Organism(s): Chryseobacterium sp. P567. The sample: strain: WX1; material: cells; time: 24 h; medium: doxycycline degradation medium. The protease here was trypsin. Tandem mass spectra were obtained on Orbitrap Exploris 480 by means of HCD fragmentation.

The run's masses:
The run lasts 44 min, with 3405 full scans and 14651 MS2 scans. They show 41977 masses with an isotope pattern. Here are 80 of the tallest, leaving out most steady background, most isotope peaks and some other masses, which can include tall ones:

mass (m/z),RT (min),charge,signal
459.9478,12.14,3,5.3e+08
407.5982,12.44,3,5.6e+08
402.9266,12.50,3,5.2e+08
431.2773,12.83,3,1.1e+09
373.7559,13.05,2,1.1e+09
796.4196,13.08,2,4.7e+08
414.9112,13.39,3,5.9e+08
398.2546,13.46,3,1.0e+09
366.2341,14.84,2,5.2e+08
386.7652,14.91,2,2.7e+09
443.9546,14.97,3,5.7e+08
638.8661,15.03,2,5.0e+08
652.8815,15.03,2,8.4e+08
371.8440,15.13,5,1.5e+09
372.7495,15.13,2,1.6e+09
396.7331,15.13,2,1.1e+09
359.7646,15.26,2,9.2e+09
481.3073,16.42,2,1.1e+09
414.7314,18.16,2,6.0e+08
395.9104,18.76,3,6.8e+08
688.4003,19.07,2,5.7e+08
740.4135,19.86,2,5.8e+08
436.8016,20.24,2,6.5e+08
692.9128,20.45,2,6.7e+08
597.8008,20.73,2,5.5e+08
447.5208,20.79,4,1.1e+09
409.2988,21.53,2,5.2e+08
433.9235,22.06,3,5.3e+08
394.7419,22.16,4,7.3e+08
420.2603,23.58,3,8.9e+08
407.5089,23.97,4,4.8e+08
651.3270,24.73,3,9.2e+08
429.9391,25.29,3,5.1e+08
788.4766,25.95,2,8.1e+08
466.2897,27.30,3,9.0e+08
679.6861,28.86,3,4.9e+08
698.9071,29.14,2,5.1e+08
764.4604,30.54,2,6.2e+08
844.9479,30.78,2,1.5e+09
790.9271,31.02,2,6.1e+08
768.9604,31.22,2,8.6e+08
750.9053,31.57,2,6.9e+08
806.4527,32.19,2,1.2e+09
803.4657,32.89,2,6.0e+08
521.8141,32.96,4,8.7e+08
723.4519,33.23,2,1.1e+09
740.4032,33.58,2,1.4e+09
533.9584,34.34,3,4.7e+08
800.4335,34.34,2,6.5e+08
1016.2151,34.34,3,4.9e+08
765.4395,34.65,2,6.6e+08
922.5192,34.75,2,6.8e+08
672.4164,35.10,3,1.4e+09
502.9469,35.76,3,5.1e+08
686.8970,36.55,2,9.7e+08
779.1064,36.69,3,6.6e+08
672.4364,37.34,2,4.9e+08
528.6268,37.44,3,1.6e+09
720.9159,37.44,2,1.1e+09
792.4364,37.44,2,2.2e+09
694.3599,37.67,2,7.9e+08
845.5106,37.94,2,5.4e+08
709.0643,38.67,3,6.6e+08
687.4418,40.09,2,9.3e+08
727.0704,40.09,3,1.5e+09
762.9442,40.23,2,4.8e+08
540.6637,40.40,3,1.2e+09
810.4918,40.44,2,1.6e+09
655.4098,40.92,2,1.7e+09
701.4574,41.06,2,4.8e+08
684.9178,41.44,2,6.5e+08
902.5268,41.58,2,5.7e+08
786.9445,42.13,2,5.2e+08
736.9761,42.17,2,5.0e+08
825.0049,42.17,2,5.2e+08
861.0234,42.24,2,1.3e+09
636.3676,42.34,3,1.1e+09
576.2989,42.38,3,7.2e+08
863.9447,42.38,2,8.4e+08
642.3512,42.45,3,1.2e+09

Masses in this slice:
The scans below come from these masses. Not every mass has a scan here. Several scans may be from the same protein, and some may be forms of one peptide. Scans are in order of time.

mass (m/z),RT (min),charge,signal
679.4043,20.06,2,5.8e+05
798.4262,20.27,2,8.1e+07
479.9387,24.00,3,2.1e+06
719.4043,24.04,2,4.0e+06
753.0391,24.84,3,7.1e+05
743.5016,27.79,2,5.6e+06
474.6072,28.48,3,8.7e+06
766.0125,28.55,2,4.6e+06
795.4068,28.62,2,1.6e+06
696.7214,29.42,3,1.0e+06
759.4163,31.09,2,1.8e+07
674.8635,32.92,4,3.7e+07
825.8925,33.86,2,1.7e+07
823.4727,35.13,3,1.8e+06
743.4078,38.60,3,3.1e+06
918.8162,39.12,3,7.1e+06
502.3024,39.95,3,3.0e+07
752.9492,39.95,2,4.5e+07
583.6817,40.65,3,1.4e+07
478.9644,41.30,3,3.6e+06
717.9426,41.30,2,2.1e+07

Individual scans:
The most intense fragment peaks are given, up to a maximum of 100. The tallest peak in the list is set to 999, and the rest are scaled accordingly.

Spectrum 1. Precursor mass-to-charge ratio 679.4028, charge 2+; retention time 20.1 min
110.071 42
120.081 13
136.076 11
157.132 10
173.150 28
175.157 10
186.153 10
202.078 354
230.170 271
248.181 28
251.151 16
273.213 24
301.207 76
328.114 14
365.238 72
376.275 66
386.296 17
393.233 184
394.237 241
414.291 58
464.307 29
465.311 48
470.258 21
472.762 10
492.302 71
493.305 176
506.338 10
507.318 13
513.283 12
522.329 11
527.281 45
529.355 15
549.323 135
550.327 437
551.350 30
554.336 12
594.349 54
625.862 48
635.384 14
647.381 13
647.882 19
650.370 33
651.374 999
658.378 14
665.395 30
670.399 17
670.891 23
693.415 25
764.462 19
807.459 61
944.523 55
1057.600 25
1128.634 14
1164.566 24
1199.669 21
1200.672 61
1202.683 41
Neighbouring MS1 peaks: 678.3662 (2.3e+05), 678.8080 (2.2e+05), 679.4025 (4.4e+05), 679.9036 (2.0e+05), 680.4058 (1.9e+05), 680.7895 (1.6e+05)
Fragment matches: 376.275 = y1; 507.318 = y2; 594.349 = y3; 693.415 = y4; 807.459 = y5; 944.523 = y6; 472.762 = y6++; 1057.600 = y7; 301.207 = b1; 414.291 = b2; 551.350 = b3; 665.395 = b4; 764.462 = b5; 647.381 = b4-H2O; 273.213 = a1; 386.296 = a2; 670.399 = parent-H2O++; 670.891 = parent-NH3++; 110.071 = immonium H; 230.170 = tag ion
Shortlist:
1. (+229.16)-ALHNVSMK(+229.16), probability 99%
From: a variant or close relative of ABC transporter ATP-binding protein (EU348_04890, A0A411DTU5, Chryseobacterium indologenes)

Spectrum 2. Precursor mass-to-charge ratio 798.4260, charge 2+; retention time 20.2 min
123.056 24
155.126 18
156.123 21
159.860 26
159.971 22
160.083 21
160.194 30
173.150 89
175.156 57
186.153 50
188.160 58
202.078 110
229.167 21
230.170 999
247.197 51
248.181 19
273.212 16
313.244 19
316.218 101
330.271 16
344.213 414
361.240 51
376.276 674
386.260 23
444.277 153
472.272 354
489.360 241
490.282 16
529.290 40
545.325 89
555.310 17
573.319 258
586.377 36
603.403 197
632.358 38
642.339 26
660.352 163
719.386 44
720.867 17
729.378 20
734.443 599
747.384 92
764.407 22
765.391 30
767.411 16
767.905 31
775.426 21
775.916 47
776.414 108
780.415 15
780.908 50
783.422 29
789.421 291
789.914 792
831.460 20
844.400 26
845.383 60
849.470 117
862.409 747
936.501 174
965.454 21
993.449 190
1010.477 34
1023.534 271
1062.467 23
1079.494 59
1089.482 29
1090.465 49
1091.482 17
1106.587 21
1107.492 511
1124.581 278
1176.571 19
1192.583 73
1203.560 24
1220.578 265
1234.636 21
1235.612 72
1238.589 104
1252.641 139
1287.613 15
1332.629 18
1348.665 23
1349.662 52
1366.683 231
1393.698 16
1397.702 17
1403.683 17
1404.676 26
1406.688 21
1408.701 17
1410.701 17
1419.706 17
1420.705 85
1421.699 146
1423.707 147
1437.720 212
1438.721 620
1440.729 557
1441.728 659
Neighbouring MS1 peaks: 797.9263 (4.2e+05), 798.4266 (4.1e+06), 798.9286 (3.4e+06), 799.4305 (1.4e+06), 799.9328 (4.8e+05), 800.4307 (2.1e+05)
Fragment matches: 376.276 = y1; 489.360 = y2; 603.403 = y3; 734.443 = y4; 849.470 = y5; 936.501 = y6; 1023.534 = y7; 1124.581 = y8; 1252.641 = y9; 344.213 = b1; 472.272 = b2; 573.319 = b3; 660.352 = b4; 747.384 = b5; 862.409 = b6; 993.449 = b7; 1107.492 = b8; 1220.578 = b9; 586.377 = y3-NH3; 831.460 = y5-H2O; 1234.636 = y9-H2O; 1235.612 = y9-NH3; 555.310 = b3-H2O; 642.339 = b4-H2O; 729.378 = b5-H2O; 844.400 = b6-H2O; 845.383 = b6-NH3; 1089.482 = b8-H2O; 1090.465 = b8-NH3; 1203.560 = b9-NH3; 316.218 = a1; 444.277 = a2; 545.325 = a3; 632.358 = a4; 719.386 = a5; 965.454 = a7; 1079.494 = a8; 1192.583 = a9; 789.421 = parent-H2O++; 789.914 = parent-NH3++; 230.170 = tag ion
Shortlist:
1. (+229.16)-NQTSSDMNIK(+229.16), probability 99%
From: Uncharacterized protein (EU348_20175, A0A411DSN5, Chryseobacterium indologenes)

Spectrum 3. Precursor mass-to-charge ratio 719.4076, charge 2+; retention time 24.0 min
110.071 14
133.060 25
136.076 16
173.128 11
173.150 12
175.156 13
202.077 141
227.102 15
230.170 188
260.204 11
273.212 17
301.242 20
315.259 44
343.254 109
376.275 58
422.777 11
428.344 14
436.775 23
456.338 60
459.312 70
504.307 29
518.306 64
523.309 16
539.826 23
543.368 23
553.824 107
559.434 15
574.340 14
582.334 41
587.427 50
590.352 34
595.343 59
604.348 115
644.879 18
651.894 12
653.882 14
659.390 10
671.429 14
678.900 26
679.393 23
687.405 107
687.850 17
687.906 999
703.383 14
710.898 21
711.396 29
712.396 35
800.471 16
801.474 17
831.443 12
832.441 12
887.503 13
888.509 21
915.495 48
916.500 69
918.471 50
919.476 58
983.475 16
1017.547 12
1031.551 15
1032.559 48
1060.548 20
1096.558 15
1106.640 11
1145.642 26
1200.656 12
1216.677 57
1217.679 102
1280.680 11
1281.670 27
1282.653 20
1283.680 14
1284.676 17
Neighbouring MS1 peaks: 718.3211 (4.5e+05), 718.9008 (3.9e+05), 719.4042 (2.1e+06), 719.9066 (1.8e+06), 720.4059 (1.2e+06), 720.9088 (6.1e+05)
Fragment matches: 376.275 = y1; 523.309 = y2; 343.254 = b1; 456.338 = b2; 543.368 = b3; 671.429 = b4; 800.471 = b5; 915.495 = b6; 459.312 = y2-CH4SO; 574.340 = y3-CH4SO; 703.383 = y4-CH4SO; 831.443 = y5-CH4SO; 918.471 = y6-CH4SO; 1031.551 = y7-CH4SO; 315.259 = a1; 428.344 = a2; 887.503 = a6; 687.405 = parent-CH4SO++; 710.898 = parent-NH3++; 230.170 = tag ion; 711.396 = parent-NH3++ iso1; 832.441 = y5-CH4SO iso1; 919.476 = y6-CH4SO iso1
Shortlist:
1. (+229.16)-LISQEDM(+15.99)K(+229.16), probability 90%
From: Transcriptional regulator (EU348_21600, A0A411DT96, Chryseobacterium indologenes)

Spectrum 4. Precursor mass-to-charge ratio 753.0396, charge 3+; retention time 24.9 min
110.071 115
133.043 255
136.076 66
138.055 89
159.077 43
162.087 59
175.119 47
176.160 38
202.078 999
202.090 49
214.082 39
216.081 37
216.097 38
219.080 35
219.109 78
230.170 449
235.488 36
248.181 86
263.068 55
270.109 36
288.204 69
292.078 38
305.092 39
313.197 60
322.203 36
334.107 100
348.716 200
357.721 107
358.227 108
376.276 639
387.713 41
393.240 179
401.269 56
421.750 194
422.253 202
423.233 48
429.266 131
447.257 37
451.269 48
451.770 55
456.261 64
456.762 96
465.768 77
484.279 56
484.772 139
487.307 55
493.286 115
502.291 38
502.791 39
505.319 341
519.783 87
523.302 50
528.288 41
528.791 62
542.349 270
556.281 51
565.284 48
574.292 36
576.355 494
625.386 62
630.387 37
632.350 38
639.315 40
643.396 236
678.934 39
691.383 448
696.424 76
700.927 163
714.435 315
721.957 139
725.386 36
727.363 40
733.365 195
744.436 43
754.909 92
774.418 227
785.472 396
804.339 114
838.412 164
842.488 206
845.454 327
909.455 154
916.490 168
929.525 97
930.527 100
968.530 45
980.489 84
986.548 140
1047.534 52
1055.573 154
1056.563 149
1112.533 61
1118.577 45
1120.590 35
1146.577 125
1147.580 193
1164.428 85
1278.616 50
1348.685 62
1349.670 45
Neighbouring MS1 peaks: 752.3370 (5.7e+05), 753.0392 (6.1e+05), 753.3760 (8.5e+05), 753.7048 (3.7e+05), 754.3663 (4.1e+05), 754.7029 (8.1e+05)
Fragment matches: 376.276 = y1; 505.319 = y2; 576.355 = y3; 691.383 = y4; 838.412 = y5; 909.455 = y6; 980.489 = y7; 358.227 = b1; 429.266 = b2; 542.349 = b3; 643.396 = b4; 714.435 = b5; 785.472 = b6; 842.488 = b7; 929.525 = b8; 986.548 = b9; 1146.577 = b10; 487.307 = y2-H2O; 774.418 = y5-CH4SO; 845.454 = y6-CH4SO; 916.490 = y7-CH4SO; 1047.534 = y8-CH4SO; 625.386 = b4-H2O; 696.424 = b5-H2O; 968.530 = b9-H2O; 401.269 = a2; 1118.577 = a10; 216.097 = internal-AGS; 305.092 = internal-SGC(+57.02); 334.107 = internal-AM(+15.99)D; 133.043 = immonium C(cam); 230.170 = tag ion; 930.527 = b8 iso1
Shortlist:
1. (+229.16)-QAITAAGSGC(+57.02)MAAM(+15.99)DAEK(+229.16), probability 99%
From: Thioredoxin reductase (trxB, A0A411DKR9, Chryseobacterium indologenes)

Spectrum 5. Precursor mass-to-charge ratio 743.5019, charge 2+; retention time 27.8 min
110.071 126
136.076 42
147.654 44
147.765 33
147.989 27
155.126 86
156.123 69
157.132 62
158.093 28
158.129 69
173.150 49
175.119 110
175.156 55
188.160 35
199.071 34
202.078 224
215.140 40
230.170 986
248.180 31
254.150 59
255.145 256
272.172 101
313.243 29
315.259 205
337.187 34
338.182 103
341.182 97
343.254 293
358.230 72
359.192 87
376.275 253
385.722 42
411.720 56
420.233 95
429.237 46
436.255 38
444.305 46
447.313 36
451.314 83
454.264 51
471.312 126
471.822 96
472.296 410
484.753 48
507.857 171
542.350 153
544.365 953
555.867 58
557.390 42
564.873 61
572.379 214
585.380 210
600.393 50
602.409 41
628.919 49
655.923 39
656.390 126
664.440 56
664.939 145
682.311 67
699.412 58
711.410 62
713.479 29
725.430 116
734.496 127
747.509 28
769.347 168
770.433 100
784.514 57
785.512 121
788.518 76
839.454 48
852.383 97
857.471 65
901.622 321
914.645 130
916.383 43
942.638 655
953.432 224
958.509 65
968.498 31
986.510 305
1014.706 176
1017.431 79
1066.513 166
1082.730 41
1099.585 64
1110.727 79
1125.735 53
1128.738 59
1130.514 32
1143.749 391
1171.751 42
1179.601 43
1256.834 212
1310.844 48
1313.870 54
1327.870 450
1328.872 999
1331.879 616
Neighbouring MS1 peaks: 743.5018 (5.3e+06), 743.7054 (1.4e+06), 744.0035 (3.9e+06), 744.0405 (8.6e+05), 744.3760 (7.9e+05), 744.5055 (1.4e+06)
Fragment matches: 376.275 = y1; 447.313 = y2; 544.365 = y3; 901.622 = y4; 451.314 = y4++; 1014.706 = y5; 507.857 = y5++; 1143.749 = y6; 572.379 = y6++; 343.254 = b1; 472.296 = b2; 585.380 = b3; 942.638 = b4; 471.822 = b4++; 1110.727 = b6; 555.867 = b6++; 1125.735 = y6-H2O; 315.259 = a1; 444.305 = a2; 557.390 = a3; 914.645 = a4; 1082.730 = a6; 734.496 = parent-H2O++; 600.393 = internal-EIK(+229.16); 230.170 = tag ion
Shortlist:
1. (+229.16)-IEIK(+229.16)PAK(+229.16), probability 99%
From: Transcriptional regulator (EU348_21600, A0A411DT96, Chryseobacterium indologenes)

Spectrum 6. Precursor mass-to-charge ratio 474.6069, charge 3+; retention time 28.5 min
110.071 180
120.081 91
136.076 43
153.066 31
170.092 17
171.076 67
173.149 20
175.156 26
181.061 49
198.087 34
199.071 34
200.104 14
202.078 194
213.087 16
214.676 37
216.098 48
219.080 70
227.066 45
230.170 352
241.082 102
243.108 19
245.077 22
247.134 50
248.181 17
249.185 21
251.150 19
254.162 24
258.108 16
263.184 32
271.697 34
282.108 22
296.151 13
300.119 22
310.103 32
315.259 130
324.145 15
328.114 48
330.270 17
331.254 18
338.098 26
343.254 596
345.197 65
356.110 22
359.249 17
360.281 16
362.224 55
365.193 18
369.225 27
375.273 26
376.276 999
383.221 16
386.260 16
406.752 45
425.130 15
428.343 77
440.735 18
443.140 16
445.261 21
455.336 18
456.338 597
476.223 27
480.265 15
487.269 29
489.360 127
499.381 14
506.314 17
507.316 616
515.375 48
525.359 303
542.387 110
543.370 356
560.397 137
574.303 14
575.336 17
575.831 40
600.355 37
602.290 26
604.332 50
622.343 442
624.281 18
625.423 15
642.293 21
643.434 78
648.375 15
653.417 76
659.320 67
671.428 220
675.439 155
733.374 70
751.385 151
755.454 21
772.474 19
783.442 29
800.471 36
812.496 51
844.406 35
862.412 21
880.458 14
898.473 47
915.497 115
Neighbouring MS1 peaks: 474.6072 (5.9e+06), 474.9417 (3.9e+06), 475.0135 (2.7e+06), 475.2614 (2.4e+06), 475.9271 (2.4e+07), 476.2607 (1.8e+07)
Against scan 3, the neutral mass is about 16.00 Da lighter. Shared peaks include that scan's b1, b2, b3, b4, b5, b6 and y1. Shifted by that mass: that scan's y2 to 507.316.
Fragment matches: 376.276 = y1; 507.316 = y2; 254.162 = y2++; 622.343 = y3; 751.385 = y4; 343.254 = b1; 456.338 = b2; 543.370 = b3; 671.428 = b4; 800.471 = b5; 915.497 = b6; 359.249 = y1-NH3; 604.332 = y3-H2O; 733.374 = y4-H2O; 862.412 = y5-NH3; 525.359 = b3-H2O; 653.417 = b4-H2O; 783.442 = b5-NH3; 898.473 = b6-NH3; 315.259 = a1; 428.343 = a2; 515.375 = a3; 643.434 = a4; 772.474 = a5; 198.087 = internal-SQ-H2O; 216.098 = internal-SQ; 227.066 = internal-ED-H2O; 245.077 = internal-ED; 258.108 = internal-QE; 230.170 = tag ion
Shortlist:
1. (+229.16)-LISQEDMK(+229.16), probability 99%
From: Transcriptional regulator (EU348_21600, A0A411DT96, Chryseobacterium indologenes)

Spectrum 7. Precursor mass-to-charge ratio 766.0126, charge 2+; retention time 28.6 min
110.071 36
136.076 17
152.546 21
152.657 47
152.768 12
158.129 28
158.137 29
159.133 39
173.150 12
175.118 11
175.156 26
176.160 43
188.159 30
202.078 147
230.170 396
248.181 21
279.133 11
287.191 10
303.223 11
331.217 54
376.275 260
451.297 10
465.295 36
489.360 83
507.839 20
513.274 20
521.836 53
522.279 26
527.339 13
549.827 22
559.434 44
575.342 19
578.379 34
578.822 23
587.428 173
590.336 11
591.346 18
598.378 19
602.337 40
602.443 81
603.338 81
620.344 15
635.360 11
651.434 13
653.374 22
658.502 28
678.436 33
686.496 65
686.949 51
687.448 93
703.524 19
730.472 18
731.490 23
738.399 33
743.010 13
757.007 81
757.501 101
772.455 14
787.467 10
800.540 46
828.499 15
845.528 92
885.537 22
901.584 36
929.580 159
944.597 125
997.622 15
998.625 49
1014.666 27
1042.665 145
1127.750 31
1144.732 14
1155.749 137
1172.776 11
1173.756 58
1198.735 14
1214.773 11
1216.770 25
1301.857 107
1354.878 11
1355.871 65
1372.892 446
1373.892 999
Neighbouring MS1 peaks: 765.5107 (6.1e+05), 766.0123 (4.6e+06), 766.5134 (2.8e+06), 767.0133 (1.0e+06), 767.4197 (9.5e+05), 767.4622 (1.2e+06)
Fragment matches: 376.275 = y1; 489.360 = y2; 602.443 = y3; 731.490 = y4; 845.528 = y5; 944.597 = y6; 587.428 = b1; 686.496 = b2; 800.540 = b3; 929.580 = b4; 465.295 = b4++; 1042.665 = b5; 521.836 = b5++; 1155.749 = b6; 578.379 = b6++; 828.499 = y5-NH3; 559.434 = a1; 658.502 = a2; 901.584 = a4; 1014.666 = a5; 1127.750 = a6; 757.007 = parent-H2O++; 757.501 = parent-NH3++; 230.170 = tag ion
Shortlist:
1. (+229.16)-K(+229.16)VNELLK(+229.16), probability 99%
From: Cell division ATP-binding protein FtsE (EU348_06785, A0A411DKK5, Chryseobacterium indologenes)

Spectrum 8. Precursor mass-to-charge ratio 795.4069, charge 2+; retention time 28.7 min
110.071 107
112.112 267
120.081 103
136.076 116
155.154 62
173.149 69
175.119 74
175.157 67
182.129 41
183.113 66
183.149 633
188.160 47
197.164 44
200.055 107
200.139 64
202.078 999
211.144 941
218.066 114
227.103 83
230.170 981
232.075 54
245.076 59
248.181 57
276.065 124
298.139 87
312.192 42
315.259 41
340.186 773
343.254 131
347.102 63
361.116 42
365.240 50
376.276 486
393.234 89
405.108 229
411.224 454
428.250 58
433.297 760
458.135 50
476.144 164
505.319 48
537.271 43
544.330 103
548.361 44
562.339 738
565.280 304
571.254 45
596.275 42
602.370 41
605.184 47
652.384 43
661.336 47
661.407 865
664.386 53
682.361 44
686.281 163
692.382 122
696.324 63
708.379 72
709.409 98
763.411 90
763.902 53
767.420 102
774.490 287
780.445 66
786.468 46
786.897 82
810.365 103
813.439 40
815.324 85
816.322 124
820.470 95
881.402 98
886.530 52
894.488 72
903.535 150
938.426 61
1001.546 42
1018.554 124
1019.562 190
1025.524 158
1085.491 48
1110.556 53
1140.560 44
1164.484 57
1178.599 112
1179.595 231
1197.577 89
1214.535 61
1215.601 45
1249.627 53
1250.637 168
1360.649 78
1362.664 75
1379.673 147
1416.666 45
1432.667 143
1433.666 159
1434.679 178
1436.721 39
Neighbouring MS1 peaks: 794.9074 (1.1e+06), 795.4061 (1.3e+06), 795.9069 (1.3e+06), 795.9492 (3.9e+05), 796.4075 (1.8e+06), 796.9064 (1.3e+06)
Fragment matches: 376.276 = y1; 505.319 = y2; 652.384 = y3; 709.409 = y4; 780.445 = y5; 894.488 = y6; 1025.524 = y7; 1140.560 = y8; 1197.577 = y9; 393.234 = b1; 565.280 = b3; 696.324 = b4; 810.365 = b5; 881.402 = b6; 938.426 = b7; 1085.491 = b8; 1214.535 = b9; 692.382 = y4-NH3; 763.411 = y5-NH3; 365.240 = a1; 786.897 = parent-NH3++; 120.081 = immonium F; 136.076 = immonium Y; 230.170 = tag ion
Shortlist:
1. (+229.16)-YGDMNAGFEK(+229.16), probability 99%
From: ABC transporter ATP-binding protein (EU348_04890, A0A411DTU5, Chryseobacterium indologenes)

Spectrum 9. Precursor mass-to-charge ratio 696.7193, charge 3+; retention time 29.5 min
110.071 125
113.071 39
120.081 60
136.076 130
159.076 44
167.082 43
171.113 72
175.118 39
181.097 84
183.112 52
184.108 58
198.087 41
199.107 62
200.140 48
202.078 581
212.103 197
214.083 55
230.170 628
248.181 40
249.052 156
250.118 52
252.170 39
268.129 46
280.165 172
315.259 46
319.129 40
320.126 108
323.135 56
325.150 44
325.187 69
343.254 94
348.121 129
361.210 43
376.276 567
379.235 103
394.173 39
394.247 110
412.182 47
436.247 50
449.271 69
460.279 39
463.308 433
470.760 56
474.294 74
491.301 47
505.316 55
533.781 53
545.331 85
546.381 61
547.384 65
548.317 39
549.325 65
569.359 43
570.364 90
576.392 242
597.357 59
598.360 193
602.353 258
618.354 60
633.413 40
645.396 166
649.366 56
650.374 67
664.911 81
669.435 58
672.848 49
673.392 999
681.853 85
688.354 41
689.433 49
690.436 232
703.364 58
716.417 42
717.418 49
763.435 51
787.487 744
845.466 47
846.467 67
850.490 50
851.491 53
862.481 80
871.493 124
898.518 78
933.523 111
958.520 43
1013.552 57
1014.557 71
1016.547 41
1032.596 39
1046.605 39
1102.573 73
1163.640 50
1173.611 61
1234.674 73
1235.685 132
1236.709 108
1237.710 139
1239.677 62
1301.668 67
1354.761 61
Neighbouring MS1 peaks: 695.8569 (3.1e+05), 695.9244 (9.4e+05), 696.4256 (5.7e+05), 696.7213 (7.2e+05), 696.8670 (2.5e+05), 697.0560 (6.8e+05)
Fragment matches: 376.276 = y1; 463.308 = y2; 576.392 = y3; 690.436 = y4; 787.487 = y5; 394.247 = y5++; 343.254 = b1; 474.294 = b2; 545.331 = b3; 602.353 = b4; 673.392 = b5; 871.493 = b7; 958.520 = b8; 1102.573 = b10; 1173.611 = b11; 1301.668 = b12; 898.518 = y6-NH3; 449.271 = y6-H2O++; 315.259 = a1; 645.396 = a5; 325.187 = internal-PNL; 230.170 = tag ion
Shortlist:
1. (+229.16)-IMAGAPTSGSAQPNLSK(+229.16), probability 99%
From: Uncharacterized protein (EG352_08000, A0AAD0YW11, Chryseobacterium indologenes)

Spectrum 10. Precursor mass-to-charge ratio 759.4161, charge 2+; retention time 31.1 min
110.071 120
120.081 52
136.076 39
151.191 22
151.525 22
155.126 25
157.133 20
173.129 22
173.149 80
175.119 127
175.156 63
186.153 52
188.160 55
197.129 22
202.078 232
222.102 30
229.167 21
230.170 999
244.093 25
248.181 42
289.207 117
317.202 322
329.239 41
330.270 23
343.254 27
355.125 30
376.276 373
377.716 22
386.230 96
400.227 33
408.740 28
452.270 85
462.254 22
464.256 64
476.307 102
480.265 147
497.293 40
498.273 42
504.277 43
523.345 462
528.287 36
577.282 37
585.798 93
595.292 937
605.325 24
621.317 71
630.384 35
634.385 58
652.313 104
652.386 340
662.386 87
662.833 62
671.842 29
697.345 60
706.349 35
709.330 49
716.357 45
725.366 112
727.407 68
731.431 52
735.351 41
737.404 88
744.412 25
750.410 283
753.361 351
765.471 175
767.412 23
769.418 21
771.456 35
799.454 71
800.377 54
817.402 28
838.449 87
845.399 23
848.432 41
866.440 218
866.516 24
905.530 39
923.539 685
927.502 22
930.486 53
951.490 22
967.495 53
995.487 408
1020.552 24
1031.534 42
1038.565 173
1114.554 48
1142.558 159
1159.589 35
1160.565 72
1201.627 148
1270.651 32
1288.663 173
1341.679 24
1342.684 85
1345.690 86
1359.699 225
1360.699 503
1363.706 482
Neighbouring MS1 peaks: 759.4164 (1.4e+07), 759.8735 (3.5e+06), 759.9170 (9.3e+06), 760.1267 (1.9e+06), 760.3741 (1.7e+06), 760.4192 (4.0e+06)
Fragment matches: 376.276 = y1; 523.345 = y2; 652.386 = y3; 765.471 = y4; 866.516 = y5; 923.539 = y6; 1038.565 = y7; 1201.627 = y8; 317.202 = b1; 480.265 = b2; 595.292 = b3; 652.313 = b4; 753.361 = b5; 866.440 = b6; 995.487 = b7; 1142.558 = b8; 905.530 = y6-H2O; 1020.552 = y7-H2O; 462.254 = b2-H2O; 577.282 = b3-H2O; 735.351 = b5-H2O; 848.432 = b6-H2O; 289.207 = a1; 452.270 = a2; 725.366 = a5; 838.449 = a6; 967.495 = a7; 1114.554 = a8; 750.410 = parent-H2O++; 120.081 = immonium F; 136.076 = immonium Y; 230.170 = tag ion
Shortlist:
1. (+229.16)-SYDGTIEFK(+229.16), probability 99%
From: DUF1579 domain-containing protein (EU348_02935, A0A411DIL7, Chryseobacterium indologenes)

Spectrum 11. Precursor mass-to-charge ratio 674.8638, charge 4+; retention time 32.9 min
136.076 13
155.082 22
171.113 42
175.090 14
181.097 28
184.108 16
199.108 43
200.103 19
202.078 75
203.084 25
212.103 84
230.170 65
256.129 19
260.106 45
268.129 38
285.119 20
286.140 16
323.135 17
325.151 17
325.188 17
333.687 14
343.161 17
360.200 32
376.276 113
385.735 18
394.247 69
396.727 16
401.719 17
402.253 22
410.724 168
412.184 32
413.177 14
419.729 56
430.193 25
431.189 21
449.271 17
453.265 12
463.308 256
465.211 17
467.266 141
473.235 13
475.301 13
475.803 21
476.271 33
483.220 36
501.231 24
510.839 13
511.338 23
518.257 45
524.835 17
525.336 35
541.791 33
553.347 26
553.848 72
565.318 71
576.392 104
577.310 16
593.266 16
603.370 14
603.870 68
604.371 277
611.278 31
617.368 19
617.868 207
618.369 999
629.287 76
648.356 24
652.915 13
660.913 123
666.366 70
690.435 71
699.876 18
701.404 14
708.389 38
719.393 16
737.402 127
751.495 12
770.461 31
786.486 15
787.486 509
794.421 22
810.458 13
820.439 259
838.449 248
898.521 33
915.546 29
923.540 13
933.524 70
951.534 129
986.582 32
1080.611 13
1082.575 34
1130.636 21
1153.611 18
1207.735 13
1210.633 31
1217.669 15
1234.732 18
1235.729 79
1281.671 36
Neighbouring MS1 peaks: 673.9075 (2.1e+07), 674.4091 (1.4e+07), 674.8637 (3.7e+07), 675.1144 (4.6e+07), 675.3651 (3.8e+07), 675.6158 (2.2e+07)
Against scan 9, the neutral mass is about 608.29 Da heavier. Recurring here: scan 9's y1, y2, y3, y4, y5 and y5++. Shifted by that mass: scan 9's b1 to 951.534 (b7 here), b2 to 1082.575 (b8 here), b3 to 1153.611 (b9 here), b4 to 1210.633 (b10 here), b5 to 1281.671 (b11 here).
Fragment matches: 376.276 = y1; 463.308 = y2; 576.392 = y3; 690.435 = y4; 787.486 = y5; 394.247 = y5++; 915.546 = y6; 986.582 = y7; 1130.636 = y9; 1217.669 = y10; 708.389 = y12++; 402.253 = b2; 565.318 = b3; 666.366 = b4; 737.402 = b5; 838.449 = b6; 951.534 = b7; 1082.575 = b8; 1153.611 = b9; 1210.633 = b10; 1281.671 = b11; 770.461 = y5-NH3; 385.735 = y5-NH3++; 898.521 = y6-NH3; 449.271 = y6-H2O++; 699.876 = y12-NH3++; 648.356 = b4-H2O; 719.393 = b5-H2O; 820.439 = b6-H2O; 933.524 = b7-H2O; 810.458 = a6; 923.540 = a7; 171.113 = internal-PT-CO; 175.090 = internal-MA-CO; 181.097 = internal-PT-H2O; 184.108 = internal-PN-CO; 199.108 = internal-PT; 200.103 = internal-AQ; 203.084 = internal-MA; 212.103 = internal-PN; 260.106 = internal-MAG; 268.129 = internal-PTS-H2O; 286.140 = internal-PTS; 325.188 = internal-PNL; 343.161 = internal-PTSG; 430.193 = internal-PTSGS; 501.231 = internal-PTSGSA; 136.076 = immonium Y; 230.170 = tag ion
Shortlist:
1. (+229.16)-TAYTATIMAGAPTSGSAQPNLSK(+229.16), probability 99%
From: Uncharacterized protein (EG352_08000, A0AAD0YW11, Chryseobacterium indologenes)

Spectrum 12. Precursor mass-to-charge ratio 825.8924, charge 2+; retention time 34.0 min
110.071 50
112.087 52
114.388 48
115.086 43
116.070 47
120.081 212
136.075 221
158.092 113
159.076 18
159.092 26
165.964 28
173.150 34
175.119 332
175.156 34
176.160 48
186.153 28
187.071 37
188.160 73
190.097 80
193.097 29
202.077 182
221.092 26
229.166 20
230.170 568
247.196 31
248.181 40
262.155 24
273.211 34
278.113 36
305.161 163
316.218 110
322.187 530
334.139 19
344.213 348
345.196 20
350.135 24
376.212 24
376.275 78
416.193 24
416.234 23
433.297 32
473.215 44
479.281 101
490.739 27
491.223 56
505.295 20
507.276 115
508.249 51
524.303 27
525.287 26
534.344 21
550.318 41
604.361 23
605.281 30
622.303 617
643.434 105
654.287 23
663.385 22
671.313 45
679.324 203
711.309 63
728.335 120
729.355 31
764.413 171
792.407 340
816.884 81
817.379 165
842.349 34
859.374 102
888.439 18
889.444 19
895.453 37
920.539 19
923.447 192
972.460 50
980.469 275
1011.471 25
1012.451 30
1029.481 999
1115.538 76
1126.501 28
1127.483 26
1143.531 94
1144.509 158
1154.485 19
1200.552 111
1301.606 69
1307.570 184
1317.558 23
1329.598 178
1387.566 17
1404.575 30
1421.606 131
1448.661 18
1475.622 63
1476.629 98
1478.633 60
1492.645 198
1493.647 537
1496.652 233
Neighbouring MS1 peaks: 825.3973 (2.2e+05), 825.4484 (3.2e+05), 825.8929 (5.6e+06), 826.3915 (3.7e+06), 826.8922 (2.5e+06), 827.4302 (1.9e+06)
Fragment matches: 175.119 = y1; 322.187 = y2; 508.249 = y4; 671.313 = y5; 728.335 = y6; 859.374 = y7; 972.460 = y8; 1029.481 = y9; 1144.509 = y10; 1307.570 = y11; 654.287 = y11++; 344.213 = b1; 507.276 = b2; 622.303 = b3; 679.324 = b4; 792.407 = b5; 923.447 = b6; 980.469 = b7; 1143.531 = b8; 1200.552 = b9; 1329.598 = b10; 158.092 = y1-NH3; 305.161 = y2-NH3; 491.223 = y4-NH3; 711.309 = y6-NH3; 842.349 = y7-NH3; 1011.471 = y9-H2O; 1012.451 = y9-NH3; 1127.483 = y10-NH3; 605.281 = b3-NH3; 1126.501 = b8-NH3; 316.218 = a1; 479.281 = a2; 764.413 = a5; 895.453 = a6; 1115.538 = a8; 1301.606 = a10; 816.884 = parent-H2O++; 817.379 = parent-NH3++; 159.076 = internal-GE-CO; 187.071 = internal-GE; 193.097 = internal-GY-CO; 221.092 = internal-GY; 278.113 = internal-GYG; 334.139 = internal-GEF; 350.135 = internal-YGE; 112.087 = immonium R-NH3; 120.081 = immonium F; 136.075 = immonium Y; 230.170 = tag ion
Shortlist:
1. (+229.16)-NYDGLMGYGEFR, probability 99%
From: DUF5103 domain-containing protein (EU348_06005, A0A411DK97, Chryseobacterium indologenes)

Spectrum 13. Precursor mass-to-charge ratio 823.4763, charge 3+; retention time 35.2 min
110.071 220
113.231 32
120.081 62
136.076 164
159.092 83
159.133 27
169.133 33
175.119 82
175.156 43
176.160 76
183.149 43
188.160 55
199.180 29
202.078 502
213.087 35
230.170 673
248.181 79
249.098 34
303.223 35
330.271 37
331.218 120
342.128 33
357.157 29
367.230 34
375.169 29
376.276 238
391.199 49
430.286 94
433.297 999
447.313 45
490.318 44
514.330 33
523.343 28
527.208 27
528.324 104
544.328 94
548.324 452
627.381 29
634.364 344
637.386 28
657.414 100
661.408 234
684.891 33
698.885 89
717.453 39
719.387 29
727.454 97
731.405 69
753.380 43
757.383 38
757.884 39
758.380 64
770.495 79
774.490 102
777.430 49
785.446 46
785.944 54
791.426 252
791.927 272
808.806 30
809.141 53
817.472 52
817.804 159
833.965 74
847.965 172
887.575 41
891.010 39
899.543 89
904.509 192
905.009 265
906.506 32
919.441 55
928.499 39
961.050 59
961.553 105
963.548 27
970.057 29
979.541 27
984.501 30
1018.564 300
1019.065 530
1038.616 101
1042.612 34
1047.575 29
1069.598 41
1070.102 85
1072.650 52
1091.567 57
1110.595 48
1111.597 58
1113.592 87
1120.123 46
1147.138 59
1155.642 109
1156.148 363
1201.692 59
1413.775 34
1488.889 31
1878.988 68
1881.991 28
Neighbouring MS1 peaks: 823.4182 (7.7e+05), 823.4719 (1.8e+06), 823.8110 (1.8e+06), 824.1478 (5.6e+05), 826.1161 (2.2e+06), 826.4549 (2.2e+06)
Fragment matches: 376.276 = y1; 433.297 = y2; 548.324 = y3; 661.408 = y4; 774.490 = y5; 887.575 = y6; 1072.650 = y8; 1201.692 = y9; 1413.775 = y11; 785.446 = y12++; 906.506 = y14++; 1069.598 = y17++; 331.218 = b1; 430.286 = b2; 544.328 = b3; 657.414 = b4; 770.495 = b5; 899.543 = b6; 528.324 = b7++; 634.364 = b9++; 698.885 = b10++; 791.426 = b12++; 847.965 = b13++; 904.509 = b14++; 961.050 = b15++; 1018.564 = b16++; 1038.616 = b7-NH3; 303.223 = a1; 817.472 = parent-H2O+++; 817.804 = parent-NH3+++; 213.087 = internal-PD; 342.128 = internal-PDE; 527.208 = internal-PDEGQ; 230.170 = tag ion; 785.944 = y12++ iso1; 791.927 = b12++ iso1; 905.009 = b14++ iso1; 961.553 = b15++ iso1; 1019.065 = b16++ iso1; 1070.102 = y17++ iso1
Shortlist:
1. (+229.16)-TVNLLERPDEGQIIIN(+0.98)GK(+229.16), probability 99%
From: Cell division ATP-binding protein FtsE (EU348_06785, A0A411DKK5, Chryseobacterium indologenes)

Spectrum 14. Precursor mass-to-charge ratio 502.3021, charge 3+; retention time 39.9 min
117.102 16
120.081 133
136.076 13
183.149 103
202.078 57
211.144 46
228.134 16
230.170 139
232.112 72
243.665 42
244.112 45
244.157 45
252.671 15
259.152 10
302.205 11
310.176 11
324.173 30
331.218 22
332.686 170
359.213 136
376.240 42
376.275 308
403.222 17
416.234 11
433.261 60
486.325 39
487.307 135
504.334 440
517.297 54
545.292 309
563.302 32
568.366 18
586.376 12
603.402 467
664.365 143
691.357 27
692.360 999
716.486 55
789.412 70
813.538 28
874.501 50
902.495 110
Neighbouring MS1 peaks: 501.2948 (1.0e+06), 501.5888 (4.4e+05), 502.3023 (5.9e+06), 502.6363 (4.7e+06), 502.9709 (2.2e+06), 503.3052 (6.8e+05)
Fragment matches: 376.275 = y1; 504.334 = y2; 252.671 = y2++; 603.402 = y3; 302.205 = y3++; 716.486 = y4; 813.538 = y5; 359.213 = b1; 545.292 = b2; 692.360 = b3; 789.412 = b4; 902.495 = b5; 486.325 = y2-H2O; 487.307 = y2-NH3; 244.157 = y2-NH3++; 586.376 = y3-NH3; 331.218 = a1; 517.297 = a2; 664.365 = a3; 874.501 = a5; 183.149 = internal-PI-CO; 211.144 = internal-PI; 228.134 = internal-VQ; 120.081 = immonium F; 230.170 = tag ion
Shortlist:
1. (+229.16)-EWFPIVQK(+229.16), probability 99%
From: Uncharacterized protein (EU348_14630, A0A411DPQ5, Chryseobacterium indologenes)

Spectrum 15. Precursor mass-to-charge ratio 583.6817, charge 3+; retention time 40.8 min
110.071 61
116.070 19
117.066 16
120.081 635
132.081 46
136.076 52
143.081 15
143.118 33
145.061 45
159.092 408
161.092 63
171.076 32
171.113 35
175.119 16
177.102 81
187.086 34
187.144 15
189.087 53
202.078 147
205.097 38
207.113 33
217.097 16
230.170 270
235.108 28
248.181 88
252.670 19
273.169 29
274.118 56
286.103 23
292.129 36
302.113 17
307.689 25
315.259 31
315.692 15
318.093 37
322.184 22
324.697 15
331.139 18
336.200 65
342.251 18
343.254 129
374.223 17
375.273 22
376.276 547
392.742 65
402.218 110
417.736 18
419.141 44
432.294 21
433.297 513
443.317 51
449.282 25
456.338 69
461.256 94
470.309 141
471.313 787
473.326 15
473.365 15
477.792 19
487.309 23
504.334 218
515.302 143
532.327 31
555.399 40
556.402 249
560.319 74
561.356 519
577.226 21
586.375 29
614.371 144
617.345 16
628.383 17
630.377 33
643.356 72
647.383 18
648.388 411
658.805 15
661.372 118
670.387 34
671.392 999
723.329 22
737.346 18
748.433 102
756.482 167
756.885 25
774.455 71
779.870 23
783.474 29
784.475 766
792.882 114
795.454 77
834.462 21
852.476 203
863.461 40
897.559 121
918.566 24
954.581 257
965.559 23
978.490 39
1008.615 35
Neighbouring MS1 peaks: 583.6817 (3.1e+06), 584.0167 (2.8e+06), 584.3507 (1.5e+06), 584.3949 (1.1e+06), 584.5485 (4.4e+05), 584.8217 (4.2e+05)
Fragment matches: 376.276 = y1; 433.297 = y2; 504.334 = y3; 252.670 = y3++; 561.356 = y4; 648.388 = y5; 324.697 = y5++; 795.454 = y6; 852.476 = y7; 965.559 = y8; 402.218 = b2; 515.302 = b3; 614.371 = b4; 671.392 = b5; 784.475 = b6; 897.559 = b7; 954.581 = b8; 630.377 = y5-H2O; 315.692 = y5-H2O++; 834.462 = y7-H2O; 417.736 = y7-H2O++; 374.223 = a2; 487.309 = a3; 586.375 = a4; 756.482 = a6; 117.066 = internal-SG-CO; 143.118 = internal-GI-CO; 145.061 = internal-SG; 171.113 = internal-GI; 177.102 = internal-GF-CO; 205.097 = internal-GF; 207.113 = internal-FS-CO; 217.097 = internal-FS-H2O; 235.108 = internal-FS; 274.118 = internal-GFS-H2O; 292.129 = internal-GFS; 120.081 = immonium F; 230.170 = tag ion
Shortlist:
1. (+229.16)-GDIVGIIGFSGAGK(+229.16), probability 99%
From: Cell division ATP-binding protein FtsE (EU348_06785, A0A411DKK5, Chryseobacterium indologenes)

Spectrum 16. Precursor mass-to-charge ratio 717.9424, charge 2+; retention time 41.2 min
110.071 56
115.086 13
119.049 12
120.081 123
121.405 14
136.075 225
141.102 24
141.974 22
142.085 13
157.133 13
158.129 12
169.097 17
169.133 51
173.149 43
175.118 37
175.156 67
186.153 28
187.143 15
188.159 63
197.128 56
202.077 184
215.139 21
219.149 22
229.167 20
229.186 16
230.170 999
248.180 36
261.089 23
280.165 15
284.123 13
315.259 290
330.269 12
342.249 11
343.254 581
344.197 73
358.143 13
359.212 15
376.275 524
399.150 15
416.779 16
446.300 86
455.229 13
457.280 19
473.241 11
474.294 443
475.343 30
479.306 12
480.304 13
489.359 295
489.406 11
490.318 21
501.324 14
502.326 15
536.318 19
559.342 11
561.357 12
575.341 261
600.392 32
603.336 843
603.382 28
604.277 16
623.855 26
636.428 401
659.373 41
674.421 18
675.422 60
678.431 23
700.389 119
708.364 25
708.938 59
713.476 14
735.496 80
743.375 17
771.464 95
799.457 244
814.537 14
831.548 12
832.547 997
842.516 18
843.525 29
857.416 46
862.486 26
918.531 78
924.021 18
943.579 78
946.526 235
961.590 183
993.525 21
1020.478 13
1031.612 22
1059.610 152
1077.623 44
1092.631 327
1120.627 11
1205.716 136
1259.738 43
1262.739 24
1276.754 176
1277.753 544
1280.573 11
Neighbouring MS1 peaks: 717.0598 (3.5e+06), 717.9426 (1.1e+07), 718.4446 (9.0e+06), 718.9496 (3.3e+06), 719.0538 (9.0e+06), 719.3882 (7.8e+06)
Fragment matches: 376.275 = y1; 489.359 = y2; 636.428 = y3; 735.496 = y4; 832.547 = y5; 416.779 = y5++; 961.590 = y6; 1092.631 = y7; 343.254 = b1; 474.294 = b2; 603.336 = b3; 700.389 = b4; 799.457 = b5; 946.526 = b6; 1059.610 = b7; 943.579 = y6-H2O; 315.259 = a1; 446.300 = a2; 575.341 = a3; 771.464 = a5; 918.531 = a6; 1031.612 = a7; 708.938 = parent-H2O++; 169.133 = internal-PV-CO; 197.128 = internal-PV; 261.089 = internal-ME; 344.197 = internal-PVF; 358.143 = internal-MEP; 457.280 = internal-PVFL; 473.241 = internal-EPVF; 120.081 = immonium F; 230.170 = tag ion
Shortlist:
1. (+229.16)-LMEPVFLK(+229.16), probability 99%
From: Uncharacterized protein (EU348_14630, A0A411DPQ5, Chryseobacterium indologenes)

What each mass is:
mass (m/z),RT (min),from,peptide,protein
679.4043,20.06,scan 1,(+229.16)-ALHNVSMK(+229.16),a variant or close relative of ABC transporter ATP-binding protein (A0A411DTU5)
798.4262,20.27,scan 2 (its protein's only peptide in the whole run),(+229.16)-NQTSSDMNIK(+229.16),Uncharacterized protein (A0A411DSN5) (rests on one peptide)
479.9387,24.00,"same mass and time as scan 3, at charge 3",(+229.16)-LISQEDM(+15.99)K(+229.16),Transcriptional regulator (A0A411DT96)
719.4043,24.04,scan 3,(+229.16)-LISQEDM(+15.99)K(+229.16),Transcriptional regulator (A0A411DT96)
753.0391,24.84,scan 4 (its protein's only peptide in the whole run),(+229.16)-QAITAAGSGC(+57.02)MAAM(+15.99)DAEK(+229.16),trxB (rests on one peptide)
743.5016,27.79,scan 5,(+229.16)-IEIK(+229.16)PAK(+229.16),Transcriptional regulator (A0A411DT96)
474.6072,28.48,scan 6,(+229.16)-LISQEDMK(+229.16),Transcriptional regulator (A0A411DT96)
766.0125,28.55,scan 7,(+229.16)-K(+229.16)VNELLK(+229.16),Cell division ATP-binding protein FtsE (A0A411DKK5)
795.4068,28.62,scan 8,(+229.16)-YGDMNAGFEK(+229.16),ABC transporter ATP-binding protein (A0A411DTU5)
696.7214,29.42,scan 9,(+229.16)-IMAGAPTSGSAQPNLSK(+229.16),Uncharacterized protein (A0AAD0YW11)
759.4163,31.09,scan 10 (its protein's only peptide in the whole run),(+229.16)-SYDGTIEFK(+229.16),DUF1579 domain-containing protein (A0A411DIL7) (rests on one peptide)
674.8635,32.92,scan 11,(+229.16)-TAYTATIMAGAPTSGSAQPNLSK(+229.16),Uncharacterized protein (A0AAD0YW11)
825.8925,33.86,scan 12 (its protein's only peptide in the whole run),(+229.16)-NYDGLMGYGEFR,DUF5103 domain-containing protein (A0A411DK97) (rests on one peptide)
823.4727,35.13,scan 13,(+229.16)-TVNLLERPDEGQIIIN(+0.98)GK(+229.16),Cell division ATP-binding protein FtsE (A0A411DKK5)
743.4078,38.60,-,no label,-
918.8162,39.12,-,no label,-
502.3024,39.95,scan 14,(+229.16)-EWFPIVQK(+229.16),Uncharacterized protein (A0A411DPQ5)
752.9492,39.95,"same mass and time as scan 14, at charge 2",(+229.16)-EWFPIVQK(+229.16),Uncharacterized protein (A0A411DPQ5)
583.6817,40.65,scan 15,(+229.16)-GDIVGIIGFSGAGK(+229.16),Cell division ATP-binding protein FtsE (A0A411DKK5)
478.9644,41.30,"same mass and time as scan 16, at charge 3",(+229.16)-LMEPVFLK(+229.16),Uncharacterized protein (A0A411DPQ5)
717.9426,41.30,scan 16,(+229.16)-LMEPVFLK(+229.16),Uncharacterized protein (A0A411DPQ5)

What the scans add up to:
- Scans 1 and 8: 2 peptides of ABC transporter ATP-binding protein (EU348_04890, A0A411DTU5, Chryseobacterium indologenes) or of its close relatives.
- Scans 3, 5 and 6: 2 peptides of Transcriptional regulator (EU348_21600, A0A411DT96, Chryseobacterium indologenes). These scans cover residues 104-111 and 118-124 of its 165 residues.
- Scans 7, 13 and 15: 3 peptides of Cell division ATP-binding protein FtsE (EU348_06785, A0A411DKK5, Chryseobacterium indologenes). These scans cover residues 31-44, 50-67 and 120-126 of its 342 residues.
- Scans 9 and 11: 2 peptides of Uncharacterized protein (EG352_08000, A0AAD0YW11, Chryseobacterium indologenes). These scans cover residues 372-394 of its 405 residues.
- Scans 14 and 16: 2 peptides of Uncharacterized protein (EU348_14630, A0A411DPQ5, Chryseobacterium indologenes). These scans cover residues 178-185 and 434-441 of its 898 residues.